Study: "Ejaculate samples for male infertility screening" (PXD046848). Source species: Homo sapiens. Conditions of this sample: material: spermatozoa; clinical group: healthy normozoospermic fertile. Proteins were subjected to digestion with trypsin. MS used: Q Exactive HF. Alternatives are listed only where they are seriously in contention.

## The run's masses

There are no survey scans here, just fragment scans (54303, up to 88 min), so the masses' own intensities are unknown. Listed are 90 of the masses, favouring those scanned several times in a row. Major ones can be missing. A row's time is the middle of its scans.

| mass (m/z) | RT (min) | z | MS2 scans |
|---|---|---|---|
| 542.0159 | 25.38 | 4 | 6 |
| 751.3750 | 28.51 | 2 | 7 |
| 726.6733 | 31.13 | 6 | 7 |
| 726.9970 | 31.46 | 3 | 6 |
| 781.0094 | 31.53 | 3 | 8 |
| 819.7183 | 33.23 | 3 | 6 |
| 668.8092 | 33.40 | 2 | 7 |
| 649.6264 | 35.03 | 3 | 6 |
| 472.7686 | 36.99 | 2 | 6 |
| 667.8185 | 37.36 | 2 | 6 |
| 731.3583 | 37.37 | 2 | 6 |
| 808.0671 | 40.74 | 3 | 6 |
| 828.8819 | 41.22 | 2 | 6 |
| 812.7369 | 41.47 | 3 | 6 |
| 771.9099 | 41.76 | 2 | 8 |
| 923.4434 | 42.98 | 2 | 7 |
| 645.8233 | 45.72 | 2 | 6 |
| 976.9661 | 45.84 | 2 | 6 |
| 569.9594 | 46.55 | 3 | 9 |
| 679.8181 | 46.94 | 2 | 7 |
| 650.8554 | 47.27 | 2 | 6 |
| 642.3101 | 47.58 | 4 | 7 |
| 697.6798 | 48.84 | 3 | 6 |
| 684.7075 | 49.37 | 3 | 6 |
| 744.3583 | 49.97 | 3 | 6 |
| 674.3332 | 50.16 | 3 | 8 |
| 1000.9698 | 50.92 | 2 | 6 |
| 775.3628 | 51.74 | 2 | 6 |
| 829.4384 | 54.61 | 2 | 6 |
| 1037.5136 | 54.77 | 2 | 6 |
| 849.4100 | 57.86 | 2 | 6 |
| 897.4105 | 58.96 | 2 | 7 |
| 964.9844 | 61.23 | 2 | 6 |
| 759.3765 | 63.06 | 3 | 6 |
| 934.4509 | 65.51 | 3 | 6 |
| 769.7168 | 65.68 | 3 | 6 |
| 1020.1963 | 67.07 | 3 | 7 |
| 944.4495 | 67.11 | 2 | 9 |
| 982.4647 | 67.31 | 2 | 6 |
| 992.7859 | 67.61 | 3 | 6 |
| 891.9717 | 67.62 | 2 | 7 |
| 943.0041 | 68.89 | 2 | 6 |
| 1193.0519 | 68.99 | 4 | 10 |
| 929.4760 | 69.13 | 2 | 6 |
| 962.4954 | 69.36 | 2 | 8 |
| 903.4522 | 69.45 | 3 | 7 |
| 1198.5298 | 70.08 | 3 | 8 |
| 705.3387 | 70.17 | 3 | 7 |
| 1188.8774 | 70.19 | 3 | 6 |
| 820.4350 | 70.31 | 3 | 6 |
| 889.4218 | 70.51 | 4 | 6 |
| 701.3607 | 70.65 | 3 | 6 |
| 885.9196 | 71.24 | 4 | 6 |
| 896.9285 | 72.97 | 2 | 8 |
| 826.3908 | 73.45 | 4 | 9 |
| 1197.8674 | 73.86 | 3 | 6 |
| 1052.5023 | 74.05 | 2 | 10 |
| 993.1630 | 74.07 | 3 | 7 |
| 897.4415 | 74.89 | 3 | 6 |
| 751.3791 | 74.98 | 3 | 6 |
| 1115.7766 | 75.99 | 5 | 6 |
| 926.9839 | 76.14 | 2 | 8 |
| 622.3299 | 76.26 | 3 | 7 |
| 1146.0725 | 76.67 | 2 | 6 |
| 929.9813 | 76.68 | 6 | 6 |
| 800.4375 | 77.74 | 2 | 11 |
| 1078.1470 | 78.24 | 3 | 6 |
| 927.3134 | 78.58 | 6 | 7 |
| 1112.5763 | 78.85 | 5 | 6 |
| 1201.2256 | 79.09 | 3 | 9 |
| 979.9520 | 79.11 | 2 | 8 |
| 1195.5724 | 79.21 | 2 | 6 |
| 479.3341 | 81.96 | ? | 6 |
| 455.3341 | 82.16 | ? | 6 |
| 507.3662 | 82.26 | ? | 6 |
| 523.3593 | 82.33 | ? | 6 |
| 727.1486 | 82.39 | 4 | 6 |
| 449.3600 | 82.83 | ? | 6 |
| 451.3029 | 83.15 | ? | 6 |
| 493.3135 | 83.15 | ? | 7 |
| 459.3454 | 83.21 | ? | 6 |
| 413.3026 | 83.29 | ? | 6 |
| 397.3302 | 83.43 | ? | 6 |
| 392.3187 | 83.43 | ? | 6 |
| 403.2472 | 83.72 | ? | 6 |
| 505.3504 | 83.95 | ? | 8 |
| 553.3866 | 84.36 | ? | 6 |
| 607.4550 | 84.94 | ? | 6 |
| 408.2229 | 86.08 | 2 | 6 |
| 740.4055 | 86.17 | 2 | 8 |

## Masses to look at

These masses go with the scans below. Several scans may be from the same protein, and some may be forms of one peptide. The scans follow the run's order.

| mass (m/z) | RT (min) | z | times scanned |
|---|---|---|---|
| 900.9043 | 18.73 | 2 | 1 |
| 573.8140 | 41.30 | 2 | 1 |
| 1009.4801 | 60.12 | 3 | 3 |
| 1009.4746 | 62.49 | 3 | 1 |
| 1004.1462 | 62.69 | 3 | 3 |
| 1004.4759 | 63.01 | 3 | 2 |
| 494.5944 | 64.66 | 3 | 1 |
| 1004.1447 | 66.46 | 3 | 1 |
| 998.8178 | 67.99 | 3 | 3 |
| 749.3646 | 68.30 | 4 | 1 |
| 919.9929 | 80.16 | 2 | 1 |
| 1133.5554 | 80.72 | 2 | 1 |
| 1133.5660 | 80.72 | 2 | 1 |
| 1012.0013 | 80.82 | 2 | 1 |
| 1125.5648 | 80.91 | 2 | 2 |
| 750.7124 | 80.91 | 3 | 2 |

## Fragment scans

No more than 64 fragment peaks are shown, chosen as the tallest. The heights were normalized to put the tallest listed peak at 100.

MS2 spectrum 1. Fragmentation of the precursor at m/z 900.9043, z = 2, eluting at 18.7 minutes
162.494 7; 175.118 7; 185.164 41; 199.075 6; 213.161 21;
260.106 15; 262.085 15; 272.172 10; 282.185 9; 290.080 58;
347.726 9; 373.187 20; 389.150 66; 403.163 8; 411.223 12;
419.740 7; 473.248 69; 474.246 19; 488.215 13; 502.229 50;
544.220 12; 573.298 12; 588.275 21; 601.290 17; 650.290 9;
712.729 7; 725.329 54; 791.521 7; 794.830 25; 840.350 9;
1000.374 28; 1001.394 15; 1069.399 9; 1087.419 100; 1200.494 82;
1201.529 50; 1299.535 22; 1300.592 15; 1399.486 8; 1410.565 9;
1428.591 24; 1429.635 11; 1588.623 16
Peptide matches:
* IVC[Carbamidomethyl]EVLSC[Carbamidomethyl]DHN[Deamidated]GGSPR (confidence 0.99)
Source protein: Ropporin-1A (ROPN1, Q9HAT0)
Interpreted peaks:
y1: 175.118
a2: 185.164
b2: 213.161
internal-VC[Carbamidomethyl]: 260.106
internal-C[Carbamidomethyl]E-CO: 262.085
y2: 272.172
internal-C[Carbamidomethyl]E: 290.080
b3: 373.187
y5: 473.248
internal-VC[Carbamidomethyl]EV: 488.215
b4: 502.229
y10²⁺: 544.220
y6: 588.275
b5: 601.290
y12²⁺: 650.290
y7: 725.329
y14²⁺: 794.830
y8: 840.350
y9: 1000.374
y10-H2O: 1069.399
y10: 1087.419
y11: 1200.494
y13: 1428.591
y14: 1588.623

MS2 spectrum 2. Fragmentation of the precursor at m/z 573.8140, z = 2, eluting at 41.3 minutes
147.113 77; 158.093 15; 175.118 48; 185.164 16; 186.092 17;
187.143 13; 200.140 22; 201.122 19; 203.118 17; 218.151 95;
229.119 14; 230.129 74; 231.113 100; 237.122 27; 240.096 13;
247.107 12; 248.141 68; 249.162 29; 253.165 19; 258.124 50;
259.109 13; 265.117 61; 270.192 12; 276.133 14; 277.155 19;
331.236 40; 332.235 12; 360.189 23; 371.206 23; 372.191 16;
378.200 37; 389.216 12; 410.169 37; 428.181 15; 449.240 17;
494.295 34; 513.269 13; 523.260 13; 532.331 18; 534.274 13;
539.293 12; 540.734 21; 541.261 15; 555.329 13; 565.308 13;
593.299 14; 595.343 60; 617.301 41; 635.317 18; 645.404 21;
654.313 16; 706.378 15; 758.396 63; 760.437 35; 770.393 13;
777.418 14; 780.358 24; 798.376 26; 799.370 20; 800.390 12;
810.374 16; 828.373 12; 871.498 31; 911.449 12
Peptide matches:
* QFLYTYIAK (confidence 0.99)
Source protein: Ropporin-1A (ROPN1, Q9HAT0)
Interpreted peaks:
y1: 147.113
y2-H2O: 200.140
y2-NH3: 201.122
y2: 218.151
internal-YT-CO: 237.122
internal-YT-H2O: 247.107
a2: 248.141
b2-H2O: 258.124
b2-NH3: 259.109
internal-YT: 265.117
b2: 276.133
internal-LY: 277.155
y3: 331.236
internal-LYT-H2O: 360.189
b3-H2O: 371.206
b3-NH3: 372.191
internal-LYT: 378.200
b3: 389.216
internal-YTY-H2O: 410.169
internal-YTY: 428.181
internal-TYIA: 449.240
y4: 494.295
b4-H2O: 534.274
internal-LYTY: 541.261
parent-NH3²⁺: 565.308
y5: 595.343
b5-H2O: 635.317
y6: 758.396
b6-H2O: 798.376
b6-NH3: 799.370
y7: 871.498
b7-H2O: 911.449

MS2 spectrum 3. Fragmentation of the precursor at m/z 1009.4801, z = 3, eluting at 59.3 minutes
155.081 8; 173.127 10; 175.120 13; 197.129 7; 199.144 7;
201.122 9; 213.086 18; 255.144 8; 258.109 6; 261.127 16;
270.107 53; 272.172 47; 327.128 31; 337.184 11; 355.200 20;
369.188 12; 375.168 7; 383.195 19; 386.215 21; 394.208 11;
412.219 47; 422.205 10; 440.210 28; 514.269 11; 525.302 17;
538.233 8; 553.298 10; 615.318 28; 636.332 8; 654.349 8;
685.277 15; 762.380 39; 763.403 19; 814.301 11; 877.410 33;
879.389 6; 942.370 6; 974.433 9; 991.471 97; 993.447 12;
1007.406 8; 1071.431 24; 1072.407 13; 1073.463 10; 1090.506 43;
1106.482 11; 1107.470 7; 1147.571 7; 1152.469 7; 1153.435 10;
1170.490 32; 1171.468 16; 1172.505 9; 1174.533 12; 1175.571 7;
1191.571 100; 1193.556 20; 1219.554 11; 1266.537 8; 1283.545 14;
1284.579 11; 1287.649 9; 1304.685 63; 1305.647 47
Peptide matches:
* M[Oxidation]LNYM[Oxidation]EQEVIGPDGIITVNDFTQNPR (confidence 0.99)
Source protein: Ropporin-1A (ROPN1, Q9HAT0)
Interpreted peaks:
internal-GP: 155.081
internal-TV-CO: 173.127
y1: 175.120
b2-CH4SO: 197.129
internal-TV: 201.122
internal-PD: 213.086
y2-NH3: 255.144
internal-EQ: 258.109
b2: 261.127
internal-GPD: 270.107
y2: 272.172
internal-GPDG: 327.128
y3-NH3: 369.188
b3: 375.168
internal-IGPD: 383.195
y3: 386.215
y4: 514.269
b4: 538.233
y5: 615.318
b5: 685.277
y6: 762.380
b6: 814.301
y7: 877.410
b7: 942.370
y8-NH3: 974.433
y8: 991.471
b8: 1071.431
b9-CH4SO: 1106.482
b9-H2O: 1152.469
b9-NH3: 1153.435
b9: 1170.490
y10-NH3: 1174.533
y10: 1191.571
b10-NH3: 1266.537
b10: 1283.545
y11-NH3: 1287.649
y11: 1304.685

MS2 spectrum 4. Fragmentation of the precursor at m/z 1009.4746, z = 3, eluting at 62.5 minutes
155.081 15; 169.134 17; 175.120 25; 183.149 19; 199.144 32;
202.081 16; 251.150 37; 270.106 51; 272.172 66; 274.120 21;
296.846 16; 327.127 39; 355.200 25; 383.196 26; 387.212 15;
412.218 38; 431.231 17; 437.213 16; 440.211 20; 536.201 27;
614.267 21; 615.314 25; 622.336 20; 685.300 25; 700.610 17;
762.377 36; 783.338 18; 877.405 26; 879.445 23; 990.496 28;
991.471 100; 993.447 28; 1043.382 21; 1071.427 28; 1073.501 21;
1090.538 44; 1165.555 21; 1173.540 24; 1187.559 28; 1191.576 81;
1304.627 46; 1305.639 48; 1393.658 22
Same precursor as scan 3, but 3 min later. Recurring here: that scan's b8, y1, y2, y5, y6, y7, y8 and y10.
Peptide matches:
* M[Oxidation]LNYM[Oxidation]EQEVIGPDGIITVNDFTQNPR (confidence 0.90)
Source protein: Ropporin-1A (ROPN1, Q9HAT0)
Interpreted peaks:
y1: 175.120
internal-GPD: 270.106
y2: 272.172
internal-GPDG: 327.127
internal-IGPD: 383.196
y5: 615.314
y6: 762.377
y7: 877.405
y8: 991.471
b8: 1071.427
y9-NH3: 1073.501
y9: 1090.538
y10: 1191.576

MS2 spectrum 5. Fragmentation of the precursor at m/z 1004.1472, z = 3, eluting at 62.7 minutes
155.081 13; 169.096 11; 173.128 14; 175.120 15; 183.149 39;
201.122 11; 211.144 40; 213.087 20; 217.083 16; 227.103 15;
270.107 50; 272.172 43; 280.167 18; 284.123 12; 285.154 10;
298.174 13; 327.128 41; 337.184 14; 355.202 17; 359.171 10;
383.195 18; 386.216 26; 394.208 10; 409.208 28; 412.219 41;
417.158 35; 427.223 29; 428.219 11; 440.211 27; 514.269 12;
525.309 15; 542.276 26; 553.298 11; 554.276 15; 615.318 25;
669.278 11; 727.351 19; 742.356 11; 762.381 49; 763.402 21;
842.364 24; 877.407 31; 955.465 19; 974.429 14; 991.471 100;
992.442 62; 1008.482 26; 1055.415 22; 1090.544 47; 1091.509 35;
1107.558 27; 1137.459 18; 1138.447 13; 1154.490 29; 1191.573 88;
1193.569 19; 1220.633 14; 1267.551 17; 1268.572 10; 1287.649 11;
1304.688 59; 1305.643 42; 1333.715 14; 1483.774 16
Relative to scan 4, this peptide measures about 15.98 Da lighter. Shared peaks include that scan's y1, y2, y5, y6, y7, y8, y9 and y10.
Peptide matches:
* MLNYM[Oxidation]EQEVIGPDGIITVNDFTQNPR (confidence 0.95)
Source protein: Ropporin-1A (ROPN1, Q9HAT0)
Interpreted peaks:
y1: 175.120
internal-GPD: 270.107
y2: 272.172
internal-GPDG: 327.128
b3: 359.171
internal-IGPD: 383.195
y3: 386.216
y4: 514.269
y5: 615.318
b5: 669.278
y6: 762.381
y7: 877.407
y8-NH3: 974.429
y8: 991.471
b8: 1055.415
y9: 1090.544
b9-NH3: 1137.459
b9: 1154.490
y10: 1191.573
b10: 1267.551
y11-NH3: 1287.649

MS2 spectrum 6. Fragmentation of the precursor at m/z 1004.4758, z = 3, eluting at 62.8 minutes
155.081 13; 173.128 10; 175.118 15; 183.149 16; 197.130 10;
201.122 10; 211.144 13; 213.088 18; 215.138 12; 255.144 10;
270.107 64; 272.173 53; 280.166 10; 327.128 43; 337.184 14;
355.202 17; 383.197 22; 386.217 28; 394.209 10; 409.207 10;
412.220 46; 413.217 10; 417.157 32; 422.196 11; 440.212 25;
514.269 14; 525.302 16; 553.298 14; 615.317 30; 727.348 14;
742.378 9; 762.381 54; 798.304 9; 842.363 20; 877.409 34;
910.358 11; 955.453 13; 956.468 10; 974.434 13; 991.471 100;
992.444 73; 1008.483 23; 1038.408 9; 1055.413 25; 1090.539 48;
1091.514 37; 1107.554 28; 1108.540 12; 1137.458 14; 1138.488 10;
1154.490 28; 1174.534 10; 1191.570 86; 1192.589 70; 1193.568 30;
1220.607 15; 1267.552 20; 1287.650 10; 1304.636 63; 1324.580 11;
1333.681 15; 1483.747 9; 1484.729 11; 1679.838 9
Peptide matches:
* MLNYM[Oxidation]EQEVIGPDGIITVNDFTQNPR as its M+1 isotope (confidence 0.30)
* MLNYM[Oxidation]EQEVIGPDGIITVN[Deamidated]DFTQNPR (confidence 0.25)
* M[Oxidation]LNYMEQEVIGPDGIITVN[Deamidated]DFTQNPR (confidence 0.10)
Source protein: Ropporin-1A (ROPN1, Q9HAT0), if the peptide is right
Interpreted peaks (best match):
internal-GP: 155.081
internal-TV-CO: 173.128
y1: 175.118
internal-TV: 201.122
internal-IT: 215.138
y2-NH3: 255.144
internal-GPD: 270.107
y2: 272.173
internal-GPDG: 327.128
y3: 386.217
y4: 514.269
y5: 615.317
y6: 762.381
b6: 798.304
y7: 877.409
y8-NH3: 974.434
y8: 991.471
b8-NH3: 1038.408
b8: 1055.413
y9: 1090.539
b9-NH3: 1137.458
b9: 1154.490
y10-NH3: 1174.534
y10: 1191.570
b10: 1267.552
y11-NH3: 1287.650
y11: 1304.636
b11: 1324.580

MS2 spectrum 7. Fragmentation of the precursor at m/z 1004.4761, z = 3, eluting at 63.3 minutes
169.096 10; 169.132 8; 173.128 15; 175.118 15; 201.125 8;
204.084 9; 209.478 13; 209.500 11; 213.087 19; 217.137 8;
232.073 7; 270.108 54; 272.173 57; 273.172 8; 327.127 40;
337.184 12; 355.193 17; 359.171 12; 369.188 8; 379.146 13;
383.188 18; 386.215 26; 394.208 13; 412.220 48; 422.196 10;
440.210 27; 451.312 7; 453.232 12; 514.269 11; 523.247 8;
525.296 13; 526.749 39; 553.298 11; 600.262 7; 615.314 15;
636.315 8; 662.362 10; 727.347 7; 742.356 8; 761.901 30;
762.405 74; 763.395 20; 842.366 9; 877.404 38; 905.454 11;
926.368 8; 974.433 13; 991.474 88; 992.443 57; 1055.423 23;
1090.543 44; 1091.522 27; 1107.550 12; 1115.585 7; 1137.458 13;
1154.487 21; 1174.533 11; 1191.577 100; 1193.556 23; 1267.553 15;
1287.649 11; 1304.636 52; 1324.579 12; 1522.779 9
Peptide matches:
* MLNYM[Oxidation]EQEVIGPDGIITVN[Deamidated]DFTQNPR (confidence 0.40)
* MLNYM[Oxidation]EQEVIGPDGIITVNDFTQNPR as its M+1 isotope (confidence 0.35)
Source protein: Ropporin-1A (ROPN1, Q9HAT0), if the peptide is right
Interpreted peaks (best match):
y1: 175.118
a2: 217.137
internal-GPD: 270.108
y2: 272.173
internal-GPDG: 327.127
b3: 359.171
y3-NH3: 369.188
internal-IGPD: 383.188
y3: 386.215
y4: 514.269
y5: 615.314
y7: 877.404
b7: 926.368
y8-H2O: 974.433
y8: 992.443
b8: 1055.423
y9: 1091.522
y20²⁺: 1107.550
b9-NH3: 1137.458
b9: 1154.487
y10-H2O: 1174.533
b10: 1267.553
y11-H2O: 1287.649
b11: 1324.579

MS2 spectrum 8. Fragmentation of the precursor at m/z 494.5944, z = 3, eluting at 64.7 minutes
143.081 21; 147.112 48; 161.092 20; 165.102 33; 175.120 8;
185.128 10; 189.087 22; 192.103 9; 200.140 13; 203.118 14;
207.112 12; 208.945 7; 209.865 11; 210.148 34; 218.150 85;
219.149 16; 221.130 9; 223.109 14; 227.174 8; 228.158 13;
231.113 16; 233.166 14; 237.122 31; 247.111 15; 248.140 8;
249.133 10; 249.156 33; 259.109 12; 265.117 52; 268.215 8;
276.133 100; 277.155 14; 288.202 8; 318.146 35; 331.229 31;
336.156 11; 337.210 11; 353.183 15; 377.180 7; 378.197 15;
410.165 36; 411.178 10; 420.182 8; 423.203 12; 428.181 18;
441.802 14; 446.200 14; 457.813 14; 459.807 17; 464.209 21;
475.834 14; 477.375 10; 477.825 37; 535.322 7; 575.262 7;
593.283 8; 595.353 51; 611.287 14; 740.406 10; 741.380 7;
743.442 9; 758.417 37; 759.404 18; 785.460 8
Against scan 2, the neutral mass is about 335.15 Da heavier. Shared peaks include scan 2's y1, y2, y3 and y5. Moved by the same mass: scan 2's b2 to 611.287 (b5 here).
Peptide matches:
* STFQFLYTYIAK (confidence 0.99)
Source protein: Ropporin-1A (ROPN1, Q9HAT0)
Interpreted peaks:
y1: 147.112
a2: 161.092
b2: 189.087
y2-H2O: 200.140
y2: 218.150
b3-H2O: 318.146
y3: 331.229
b3: 336.156
internal-TFQ: 377.180
internal-FQF: 423.203
internal-YTY: 428.181
b4-H2O: 446.200
b4: 464.209
b5-H2O: 593.283
y5: 595.353
b5: 611.287
y6-H2O: 740.406
y6-NH3: 741.380
y6: 758.417

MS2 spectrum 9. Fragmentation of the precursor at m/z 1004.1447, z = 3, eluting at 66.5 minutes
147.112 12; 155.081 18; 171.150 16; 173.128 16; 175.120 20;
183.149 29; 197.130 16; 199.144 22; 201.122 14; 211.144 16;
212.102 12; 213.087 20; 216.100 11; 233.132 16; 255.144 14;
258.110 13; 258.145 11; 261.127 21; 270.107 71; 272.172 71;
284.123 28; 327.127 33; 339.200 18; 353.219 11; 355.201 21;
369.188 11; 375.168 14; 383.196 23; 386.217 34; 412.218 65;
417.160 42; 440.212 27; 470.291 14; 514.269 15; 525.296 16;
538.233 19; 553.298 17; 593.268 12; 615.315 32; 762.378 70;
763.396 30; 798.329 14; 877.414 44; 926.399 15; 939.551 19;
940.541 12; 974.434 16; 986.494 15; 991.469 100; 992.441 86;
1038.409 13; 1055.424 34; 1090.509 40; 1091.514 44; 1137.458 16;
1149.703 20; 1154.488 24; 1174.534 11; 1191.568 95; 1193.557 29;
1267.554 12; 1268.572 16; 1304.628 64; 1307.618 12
Same precursor as scan 5, but 4 min later. A modification may sit on another residue here, which would move the fragments between the two sites. The peaks in common include that scan's y2, y3, y4, y5, y6, y7, y8 and y10.
Peptide matches:
* M[Oxidation]LNYMEQEVIGPDGIITVNDFTQNPR (confidence 0.99)
Source protein: Ropporin-1A (ROPN1, Q9HAT0)
Interpreted peaks:
internal-GP: 155.081
internal-TV-CO: 173.128
y1: 175.120
b2-CH4SO: 197.130
internal-TV: 201.122
internal-NP: 212.102
internal-PD: 213.087
a2: 233.132
y2-NH3: 255.144
internal-EQ: 258.110
b2: 261.127
internal-GPD: 270.107
y2: 272.172
internal-GPDG: 327.127
y3-NH3: 369.188
b3: 375.168
y3: 386.217
y4: 514.269
b4: 538.233
y5: 615.315
y6: 762.378
b6: 798.329
y7: 877.414
y8-NH3: 974.434
y8: 991.469
b8-NH3: 1038.409
b8: 1055.424
y9: 1090.509
y9 isotope: 1091.514
b9-NH3: 1137.458
b9: 1154.488
y10-NH3: 1174.534
y10: 1191.568
b10: 1267.554

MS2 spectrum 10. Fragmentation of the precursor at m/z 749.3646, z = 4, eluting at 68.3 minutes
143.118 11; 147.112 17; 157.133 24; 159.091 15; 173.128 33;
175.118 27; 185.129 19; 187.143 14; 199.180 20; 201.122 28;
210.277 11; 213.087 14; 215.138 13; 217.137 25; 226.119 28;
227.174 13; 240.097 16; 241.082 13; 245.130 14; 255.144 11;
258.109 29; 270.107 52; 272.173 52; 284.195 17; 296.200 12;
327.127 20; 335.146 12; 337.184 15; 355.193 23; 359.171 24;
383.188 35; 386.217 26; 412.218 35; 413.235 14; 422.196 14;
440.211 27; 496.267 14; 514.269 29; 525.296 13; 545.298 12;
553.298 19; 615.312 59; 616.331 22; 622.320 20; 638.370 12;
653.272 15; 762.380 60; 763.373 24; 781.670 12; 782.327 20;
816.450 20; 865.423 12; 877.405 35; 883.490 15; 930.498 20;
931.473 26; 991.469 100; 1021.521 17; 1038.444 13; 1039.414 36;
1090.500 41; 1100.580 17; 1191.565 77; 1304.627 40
Against scan 9, the neutral mass is about 15.98 Da lighter. Shared peaks include that scan's y3, y4, y5, y6, y7, y8, y9 and y10. Shifted by that mass: that scan's b6 to 782.327.
Peptide matches:
* MLNYMEQEVIGPDGIITVNDFTQNPR (confidence 0.99)
Source protein: Ropporin-1A (ROPN1, Q9HAT0)
Interpreted peaks:
y1: 175.118
a2: 217.137
b2: 245.130
y2-NH3: 255.144
internal-GPD: 270.107
y2: 272.173
internal-GII: 284.195
internal-GPDG: 327.127
b3: 359.171
internal-IGPD: 383.188
y3: 386.217
y4: 514.269
y5: 615.312
b5: 653.272
y6: 762.380
b6: 782.327
y7: 877.405
y8: 991.469
b8: 1039.414
y9: 1090.500
y10: 1191.565
y11: 1304.627

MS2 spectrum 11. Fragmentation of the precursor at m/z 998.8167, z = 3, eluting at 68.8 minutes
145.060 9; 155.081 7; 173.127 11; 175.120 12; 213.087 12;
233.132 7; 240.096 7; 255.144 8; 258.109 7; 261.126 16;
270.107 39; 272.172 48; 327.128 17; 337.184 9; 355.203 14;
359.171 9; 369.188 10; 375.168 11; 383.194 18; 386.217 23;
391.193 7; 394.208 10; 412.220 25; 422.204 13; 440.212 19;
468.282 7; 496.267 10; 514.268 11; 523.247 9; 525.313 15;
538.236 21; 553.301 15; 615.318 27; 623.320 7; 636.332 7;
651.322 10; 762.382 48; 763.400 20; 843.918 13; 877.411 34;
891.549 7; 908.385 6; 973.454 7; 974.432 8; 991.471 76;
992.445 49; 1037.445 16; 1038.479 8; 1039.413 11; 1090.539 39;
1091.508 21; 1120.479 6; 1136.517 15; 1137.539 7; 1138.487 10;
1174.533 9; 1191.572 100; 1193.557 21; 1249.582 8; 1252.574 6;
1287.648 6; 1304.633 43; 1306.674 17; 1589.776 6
Same neutral mass as scan 10, in a different charge state and at about the same time. The peaks in common include scan 10's y3, y4, y5, y6, y7, y8, y10 and y11.
Peptide matches:
* MLNYMEQEVIGPDGIITVNDFTQNPR (confidence 0.99)
Source protein: Ropporin-1A (ROPN1, Q9HAT0)
Interpreted peaks:
internal-GP: 155.081
y1: 175.120
internal-PD: 213.087
internal-EQ-H2O: 240.096
y2-NH3: 255.144
internal-EQ: 258.109
internal-GPD: 270.107
y2: 272.172
internal-GPDG: 327.128
b3: 359.171
y3-NH3: 369.188
y3: 386.217
internal-LNY: 391.193
y4: 514.268
y5: 615.318
y6: 762.382
y15²⁺: 843.918
y7: 877.411
y8-H2O: 973.454
y8-NH3: 974.432
y8: 991.471
b8: 1039.413
y9: 1090.539
b9-H2O: 1120.479
b9: 1138.487
y10-NH3: 1174.533
y10: 1191.572
y11-NH3: 1287.648
y11: 1304.633
y14: 1589.776

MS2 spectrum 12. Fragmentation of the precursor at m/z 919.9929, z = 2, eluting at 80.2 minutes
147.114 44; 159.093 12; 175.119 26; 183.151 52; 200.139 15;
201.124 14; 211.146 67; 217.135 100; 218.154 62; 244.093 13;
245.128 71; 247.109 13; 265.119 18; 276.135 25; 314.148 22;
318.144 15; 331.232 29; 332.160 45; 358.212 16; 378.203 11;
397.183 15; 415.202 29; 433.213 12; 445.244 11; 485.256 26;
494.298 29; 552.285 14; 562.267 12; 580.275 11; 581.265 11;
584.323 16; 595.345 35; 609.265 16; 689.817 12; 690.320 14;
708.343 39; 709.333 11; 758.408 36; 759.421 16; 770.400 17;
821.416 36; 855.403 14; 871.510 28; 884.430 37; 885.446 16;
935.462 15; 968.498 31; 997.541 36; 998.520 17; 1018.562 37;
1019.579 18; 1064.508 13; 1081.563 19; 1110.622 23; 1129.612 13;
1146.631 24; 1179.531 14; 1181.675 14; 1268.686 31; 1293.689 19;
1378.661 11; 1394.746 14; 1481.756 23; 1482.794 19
Relative to scan 8, this peptide measures about 357.21 Da heavier. The peaks in common include scan 8's y1, y2, y3, y5 and y6. Moved by the same mass: scan 8's b4 to 821.416 (b7 here), b5 to 968.498 (b8 here).
Peptide matches:
* IPFSTFQFLYTYIAK (confidence 0.99)
Source protein: Ropporin-1A (ROPN1, Q9HAT0)
Interpreted peaks:
y1: 147.114
a2: 183.151
y2-H2O: 200.139
y2-NH3: 201.124
b2: 211.146
y2: 218.154
internal-PFS-H2O: 314.148
y3: 331.232
internal-PFS: 332.160
b3: 358.212
internal-LYT: 378.203
b4: 445.244
y4: 494.298
internal-QFLY: 552.285
internal-PFSTF: 580.275
y5: 595.345
y6: 758.408
b7: 821.416
b8: 968.498
y8: 1018.562
b9: 1081.563
y9-NH3: 1129.612
y9: 1146.631
y10: 1293.689
y11: 1394.746
y12: 1481.756

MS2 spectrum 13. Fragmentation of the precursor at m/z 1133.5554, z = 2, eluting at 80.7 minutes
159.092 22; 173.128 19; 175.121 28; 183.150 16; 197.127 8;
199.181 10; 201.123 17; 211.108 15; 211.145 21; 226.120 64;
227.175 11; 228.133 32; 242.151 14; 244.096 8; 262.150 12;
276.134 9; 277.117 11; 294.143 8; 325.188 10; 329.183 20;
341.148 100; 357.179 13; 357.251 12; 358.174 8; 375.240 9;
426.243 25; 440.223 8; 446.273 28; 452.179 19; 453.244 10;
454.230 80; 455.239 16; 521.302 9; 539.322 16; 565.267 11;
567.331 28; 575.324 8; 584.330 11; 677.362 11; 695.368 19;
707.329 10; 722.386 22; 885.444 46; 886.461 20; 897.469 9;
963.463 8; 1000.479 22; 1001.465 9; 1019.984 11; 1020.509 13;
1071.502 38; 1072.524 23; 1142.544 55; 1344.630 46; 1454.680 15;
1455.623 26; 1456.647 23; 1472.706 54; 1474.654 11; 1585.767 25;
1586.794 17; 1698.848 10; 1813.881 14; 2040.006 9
Peptide matches:
* VQPQDLIQW[Oxidation]AADYFEALSR (confidence 0.90)
Source protein: Ropporin-1A (ROPN1, Q9HAT0)
Interpreted peaks:
imm W: 159.092
internal-LS-CO: 173.128
y1: 175.121
internal-LI-CO: 199.181
internal-LS: 201.123
b2-NH3: 211.108
internal-QP: 226.120
internal-LI: 227.175
b2: 228.133
internal-IQ: 242.151
y2: 262.150
internal-FE: 277.117
b3: 325.188
internal-PQD: 341.148
internal-QDL: 357.179
y3: 375.240
y4: 446.273
b4: 453.244
internal-PQDL: 454.230
y5: 575.324
y6: 722.386
y7: 885.444
y8: 1000.479
y17²⁺: 1019.984
y9: 1071.502
y10: 1142.544
y11: 1344.630
y12-H2O: 1454.680
y12: 1472.706
y13: 1585.767
y14: 1698.848
y15: 1813.881

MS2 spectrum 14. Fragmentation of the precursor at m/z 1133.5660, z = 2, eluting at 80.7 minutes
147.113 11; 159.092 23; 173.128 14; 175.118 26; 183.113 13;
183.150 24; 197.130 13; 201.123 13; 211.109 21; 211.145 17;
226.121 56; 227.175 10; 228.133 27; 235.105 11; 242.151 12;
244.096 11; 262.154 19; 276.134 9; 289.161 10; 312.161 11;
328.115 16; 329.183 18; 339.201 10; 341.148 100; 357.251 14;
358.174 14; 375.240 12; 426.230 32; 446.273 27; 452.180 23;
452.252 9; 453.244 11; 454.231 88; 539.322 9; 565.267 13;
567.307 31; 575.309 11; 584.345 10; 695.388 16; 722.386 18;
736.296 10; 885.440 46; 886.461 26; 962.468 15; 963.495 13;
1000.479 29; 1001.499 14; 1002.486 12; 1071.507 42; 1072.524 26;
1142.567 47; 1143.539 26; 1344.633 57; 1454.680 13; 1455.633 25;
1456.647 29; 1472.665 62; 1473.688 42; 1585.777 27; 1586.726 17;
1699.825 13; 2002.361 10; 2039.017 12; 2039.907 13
Same precursor as scan 13 and at about the same time. The peaks in common include that scan's y4, y6, y7, y8, y9, y10, y11 and y13.
Peptide matches:
* VQPQDLIQW[Oxidation]AADYFEALSR (confidence 0.90)
Source protein: Ropporin-1A (ROPN1, Q9HAT0)
Interpreted peaks:
imm W: 159.092
y1: 175.118
b2-NH3: 211.109
b2: 228.133
y2: 262.154
internal-PQD: 341.148
y3: 375.240
y4: 446.273
b4: 453.244
internal-PQDL: 454.231
y5: 575.309
y6: 722.386
y7: 885.440
y16-H2O²⁺: 962.468
y8: 1000.479
y9: 1071.507
y10: 1142.567
y11: 1344.633
y12-H2O: 1454.680
y12-NH3: 1455.633
y12-NH3 isotope: 1456.647
y12: 1472.665
y13: 1585.777
y17: 2039.017

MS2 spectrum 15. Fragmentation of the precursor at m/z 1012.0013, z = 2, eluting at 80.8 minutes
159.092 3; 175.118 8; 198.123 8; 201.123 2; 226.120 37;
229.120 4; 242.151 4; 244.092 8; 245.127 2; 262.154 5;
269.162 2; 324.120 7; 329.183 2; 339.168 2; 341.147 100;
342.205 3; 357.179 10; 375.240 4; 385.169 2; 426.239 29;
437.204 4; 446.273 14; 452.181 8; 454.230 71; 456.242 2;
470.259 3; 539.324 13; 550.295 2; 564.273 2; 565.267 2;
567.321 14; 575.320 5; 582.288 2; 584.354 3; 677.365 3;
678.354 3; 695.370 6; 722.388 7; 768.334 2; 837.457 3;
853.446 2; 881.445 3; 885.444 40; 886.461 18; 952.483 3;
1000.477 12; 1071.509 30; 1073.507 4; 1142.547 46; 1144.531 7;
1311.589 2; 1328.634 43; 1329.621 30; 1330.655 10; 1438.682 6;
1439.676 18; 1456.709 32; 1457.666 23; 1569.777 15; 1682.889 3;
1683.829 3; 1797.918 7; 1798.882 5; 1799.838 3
Against scan 13, the neutral mass is about 243.11 Da lighter. The peaks in common include that scan's y3, y4, y5, y6, y7, y8, y9 and y10.
Peptide matches:
* PQDLIQWAADYFEALSR (confidence 0.99)
Source protein: Ropporin-1A (ROPN1, Q9HAT0)
Interpreted peaks:
imm W: 159.092
y1: 175.118
a2: 198.123
internal-LS: 201.123
b2: 226.120
internal-DL: 229.120
internal-IQ: 242.151
internal-QD: 244.092
y2-NH3: 245.127
y2: 262.154
b3-NH3: 324.120
b3: 341.147
internal-DLI: 342.205
internal-QDL: 357.179
y3: 375.240
a4: 426.239
b4-NH3: 437.204
y4: 446.273
b4: 454.230
internal-QDLI: 470.259
a5: 539.324
b5-NH3: 550.295
b5: 567.321
y5: 575.320
b6-H2O: 677.365
b6-NH3: 678.354
b6: 695.370
y6: 722.388
b7: 881.445
y7: 885.444
b8: 952.483
y8: 1000.477
y9: 1071.509
y10: 1142.547
y11-NH3: 1311.589
y11: 1328.634
y12-H2O: 1438.682
y12-NH3: 1439.676
y12: 1456.709
y13: 1569.777

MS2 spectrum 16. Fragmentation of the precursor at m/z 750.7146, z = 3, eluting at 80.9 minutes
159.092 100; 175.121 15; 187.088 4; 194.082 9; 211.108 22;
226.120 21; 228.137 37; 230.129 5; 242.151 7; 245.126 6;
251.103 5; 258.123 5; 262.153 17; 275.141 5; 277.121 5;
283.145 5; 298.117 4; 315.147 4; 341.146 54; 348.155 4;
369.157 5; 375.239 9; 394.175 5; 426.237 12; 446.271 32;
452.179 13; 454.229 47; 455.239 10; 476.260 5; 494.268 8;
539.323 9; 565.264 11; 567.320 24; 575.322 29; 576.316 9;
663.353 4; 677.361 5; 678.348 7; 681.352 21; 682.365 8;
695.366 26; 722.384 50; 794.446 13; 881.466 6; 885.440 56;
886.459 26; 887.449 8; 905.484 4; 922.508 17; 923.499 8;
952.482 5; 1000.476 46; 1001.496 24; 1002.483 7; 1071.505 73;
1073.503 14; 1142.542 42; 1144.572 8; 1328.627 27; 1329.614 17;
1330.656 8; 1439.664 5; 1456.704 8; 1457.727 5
Against scan 13, this peptide measures about 15.97 Da lighter. Recurring here: that scan's y3, y4, y5, y6, y7, y8, y9 and y10. Shifted by that mass: scan 13's y11 to 1328.627, y12 to 1456.704.
Peptide matches:
* VQPQDLIQWAADYFEALSR (confidence 0.99)
Source protein: Ropporin-1A (ROPN1, Q9HAT0)
Interpreted peaks:
imm W: 159.092
y1: 175.121
b2-NH3: 211.108
internal-QP: 226.120
b2: 228.137
internal-WA-CO: 230.129
internal-IQ: 242.151
y2-NH3: 245.126
internal-WA: 258.123
y2: 262.153
internal-FE: 277.121
internal-QW: 315.147
internal-PQD: 341.146
internal-FEA: 348.155
y3: 375.239
y4: 446.271
internal-PQDL: 454.229
internal-PQDLI: 567.320
y5: 575.322
b6-H2O: 663.353
b6: 681.352
y6: 722.384
b7: 794.446
y7: 885.440
b8-NH3: 905.484
b8: 922.508
y8: 1000.476
y9: 1071.505
y10: 1142.542
y11: 1328.627
y12-NH3: 1439.664
y12: 1456.704

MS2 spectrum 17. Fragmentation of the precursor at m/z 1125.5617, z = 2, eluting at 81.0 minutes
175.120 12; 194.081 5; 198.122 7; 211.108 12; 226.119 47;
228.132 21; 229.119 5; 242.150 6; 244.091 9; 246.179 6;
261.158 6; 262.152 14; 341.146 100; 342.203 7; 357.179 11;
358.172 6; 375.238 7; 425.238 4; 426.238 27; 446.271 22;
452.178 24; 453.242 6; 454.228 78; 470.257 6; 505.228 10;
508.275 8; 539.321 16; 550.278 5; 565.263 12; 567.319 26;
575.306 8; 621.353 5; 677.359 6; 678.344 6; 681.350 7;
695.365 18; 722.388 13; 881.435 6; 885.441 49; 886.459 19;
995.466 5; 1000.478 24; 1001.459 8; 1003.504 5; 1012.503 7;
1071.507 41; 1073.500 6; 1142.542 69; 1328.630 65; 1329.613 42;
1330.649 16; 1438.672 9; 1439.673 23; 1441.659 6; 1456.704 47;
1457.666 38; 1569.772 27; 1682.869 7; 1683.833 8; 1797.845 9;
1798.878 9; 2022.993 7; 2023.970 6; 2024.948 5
Same neutral mass as scan 16, in a different charge state and at about the same time. The peaks in common include scan 16's y4, y6, y7, y8, y9, y10, y11 and y12.
Peptide matches:
* VQPQDLIQWAADYFEALSR (confidence 0.99)
Source protein: Ropporin-1A (ROPN1, Q9HAT0)
Interpreted peaks:
y1: 175.120
internal-QP-CO: 198.122
b2-NH3: 211.108
internal-QP: 226.119
b2: 228.132
internal-DL: 229.119
internal-IQ: 242.150
internal-QD: 244.091
y2: 262.152
internal-PQD: 341.146
internal-DLI: 342.203
internal-QDL: 357.179
y3: 375.238
y4: 446.271
b4: 453.242
internal-PQDL: 454.228
y5: 575.306
b6: 681.350
y6: 722.388
y7: 885.441
y8: 1000.478
y17-NH3²⁺: 1003.504
y9: 1071.507
y10: 1142.542
y11: 1328.630
y12-H2O: 1438.672
y12-NH3: 1439.673
y12: 1456.704
y13: 1569.772
y14: 1682.869
y15: 1797.845
y17: 2022.993

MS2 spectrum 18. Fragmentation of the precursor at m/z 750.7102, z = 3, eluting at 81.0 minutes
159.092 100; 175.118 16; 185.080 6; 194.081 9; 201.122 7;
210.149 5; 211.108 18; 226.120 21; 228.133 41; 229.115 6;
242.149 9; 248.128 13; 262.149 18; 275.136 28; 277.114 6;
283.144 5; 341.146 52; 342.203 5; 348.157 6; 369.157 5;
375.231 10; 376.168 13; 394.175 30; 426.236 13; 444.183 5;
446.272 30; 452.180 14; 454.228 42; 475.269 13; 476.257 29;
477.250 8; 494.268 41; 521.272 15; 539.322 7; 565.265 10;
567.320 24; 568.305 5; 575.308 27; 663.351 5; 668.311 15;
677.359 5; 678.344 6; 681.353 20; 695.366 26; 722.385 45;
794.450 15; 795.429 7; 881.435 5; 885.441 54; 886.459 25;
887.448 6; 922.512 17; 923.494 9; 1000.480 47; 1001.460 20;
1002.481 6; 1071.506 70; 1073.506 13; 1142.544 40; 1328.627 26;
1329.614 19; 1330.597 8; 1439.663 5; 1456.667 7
The same neutral mass as scan 17, in a different charge state and at about the same time. Shared peaks include scan 17's y4, y5, y6, y7, y8, y9, y10 and y11.
Peptide matches:
* VQPQDLIQWAADYFEALSR (confidence 0.99)
Source protein: Ropporin-1A (ROPN1, Q9HAT0)
Interpreted peaks:
imm W: 159.092
y1: 175.118
internal-LS: 201.122
b2-NH3: 211.108
internal-QP: 226.120
b2: 228.133
internal-DL: 229.115
internal-IQ: 242.149
y2: 262.149
internal-FE: 277.114
internal-PQD: 341.146
internal-DLI: 342.203
y3: 375.231
internal-WAAD: 444.183
y4: 446.272
internal-PQDL: 454.228
y5: 575.308
b6-H2O: 663.351
b6: 681.353
internal-PQDLIQ: 695.366
y6: 722.385
b7: 794.450
y7: 885.441
b8: 922.512
y8: 1000.480
y9: 1071.506
y10: 1142.544
y11: 1328.627
y12-NH3: 1439.663
y12: 1456.667

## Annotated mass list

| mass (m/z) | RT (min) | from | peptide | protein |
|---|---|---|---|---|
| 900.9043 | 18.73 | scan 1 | IVC[Carbamidomethyl]EVLSC[Carbamidomethyl]DHN[Deamidated]GGSPR | ROPN1 |
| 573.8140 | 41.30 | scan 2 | QFLYTYIAK | ROPN1 |
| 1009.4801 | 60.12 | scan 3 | M[Oxidation]LNYM[Oxidation]EQEVIGPDGIITVNDFTQNPR | ROPN1 |
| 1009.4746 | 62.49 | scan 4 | M[Oxidation]LNYM[Oxidation]EQEVIGPDGIITVNDFTQNPR | ROPN1 |
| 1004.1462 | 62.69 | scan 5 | MLNYM[Oxidation]EQEVIGPDGIITVNDFTQNPR | ROPN1 |
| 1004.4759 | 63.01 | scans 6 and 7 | MLNYM[Oxidation]EQEVIGPDGIITVN[Deamidated]DFTQNPR (only a guess) | ROPN1, if the peptide is right |
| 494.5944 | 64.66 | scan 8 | STFQFLYTYIAK | ROPN1 |
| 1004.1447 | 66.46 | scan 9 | M[Oxidation]LNYMEQEVIGPDGIITVNDFTQNPR | ROPN1 |
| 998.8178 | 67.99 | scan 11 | MLNYMEQEVIGPDGIITVNDFTQNPR | ROPN1 |
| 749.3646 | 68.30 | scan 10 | MLNYMEQEVIGPDGIITVNDFTQNPR | ROPN1 |
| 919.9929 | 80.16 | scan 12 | IPFSTFQFLYTYIAK | ROPN1 |
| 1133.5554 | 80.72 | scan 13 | VQPQDLIQW[Oxidation]AADYFEALSR | ROPN1 |
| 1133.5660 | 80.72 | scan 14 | VQPQDLIQW[Oxidation]AADYFEALSR | ROPN1 |
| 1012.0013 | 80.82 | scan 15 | PQDLIQWAADYFEALSR | ROPN1 |
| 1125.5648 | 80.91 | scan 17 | VQPQDLIQWAADYFEALSR | ROPN1 |
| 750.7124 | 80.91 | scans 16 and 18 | VQPQDLIQWAADYFEALSR | ROPN1 |

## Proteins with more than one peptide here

- Scans 1, 2, 3, 4, 5, 8, 9, 10, 11, 12, 13, 14, 15, 16, 17 and 18: 7 peptides of Ropporin-1A (ROPN1, Q9HAT0). These scans cover residues 28-46, 140-170 and 183-208 of its 212 residues. Scans 6 and 7 may belong here too.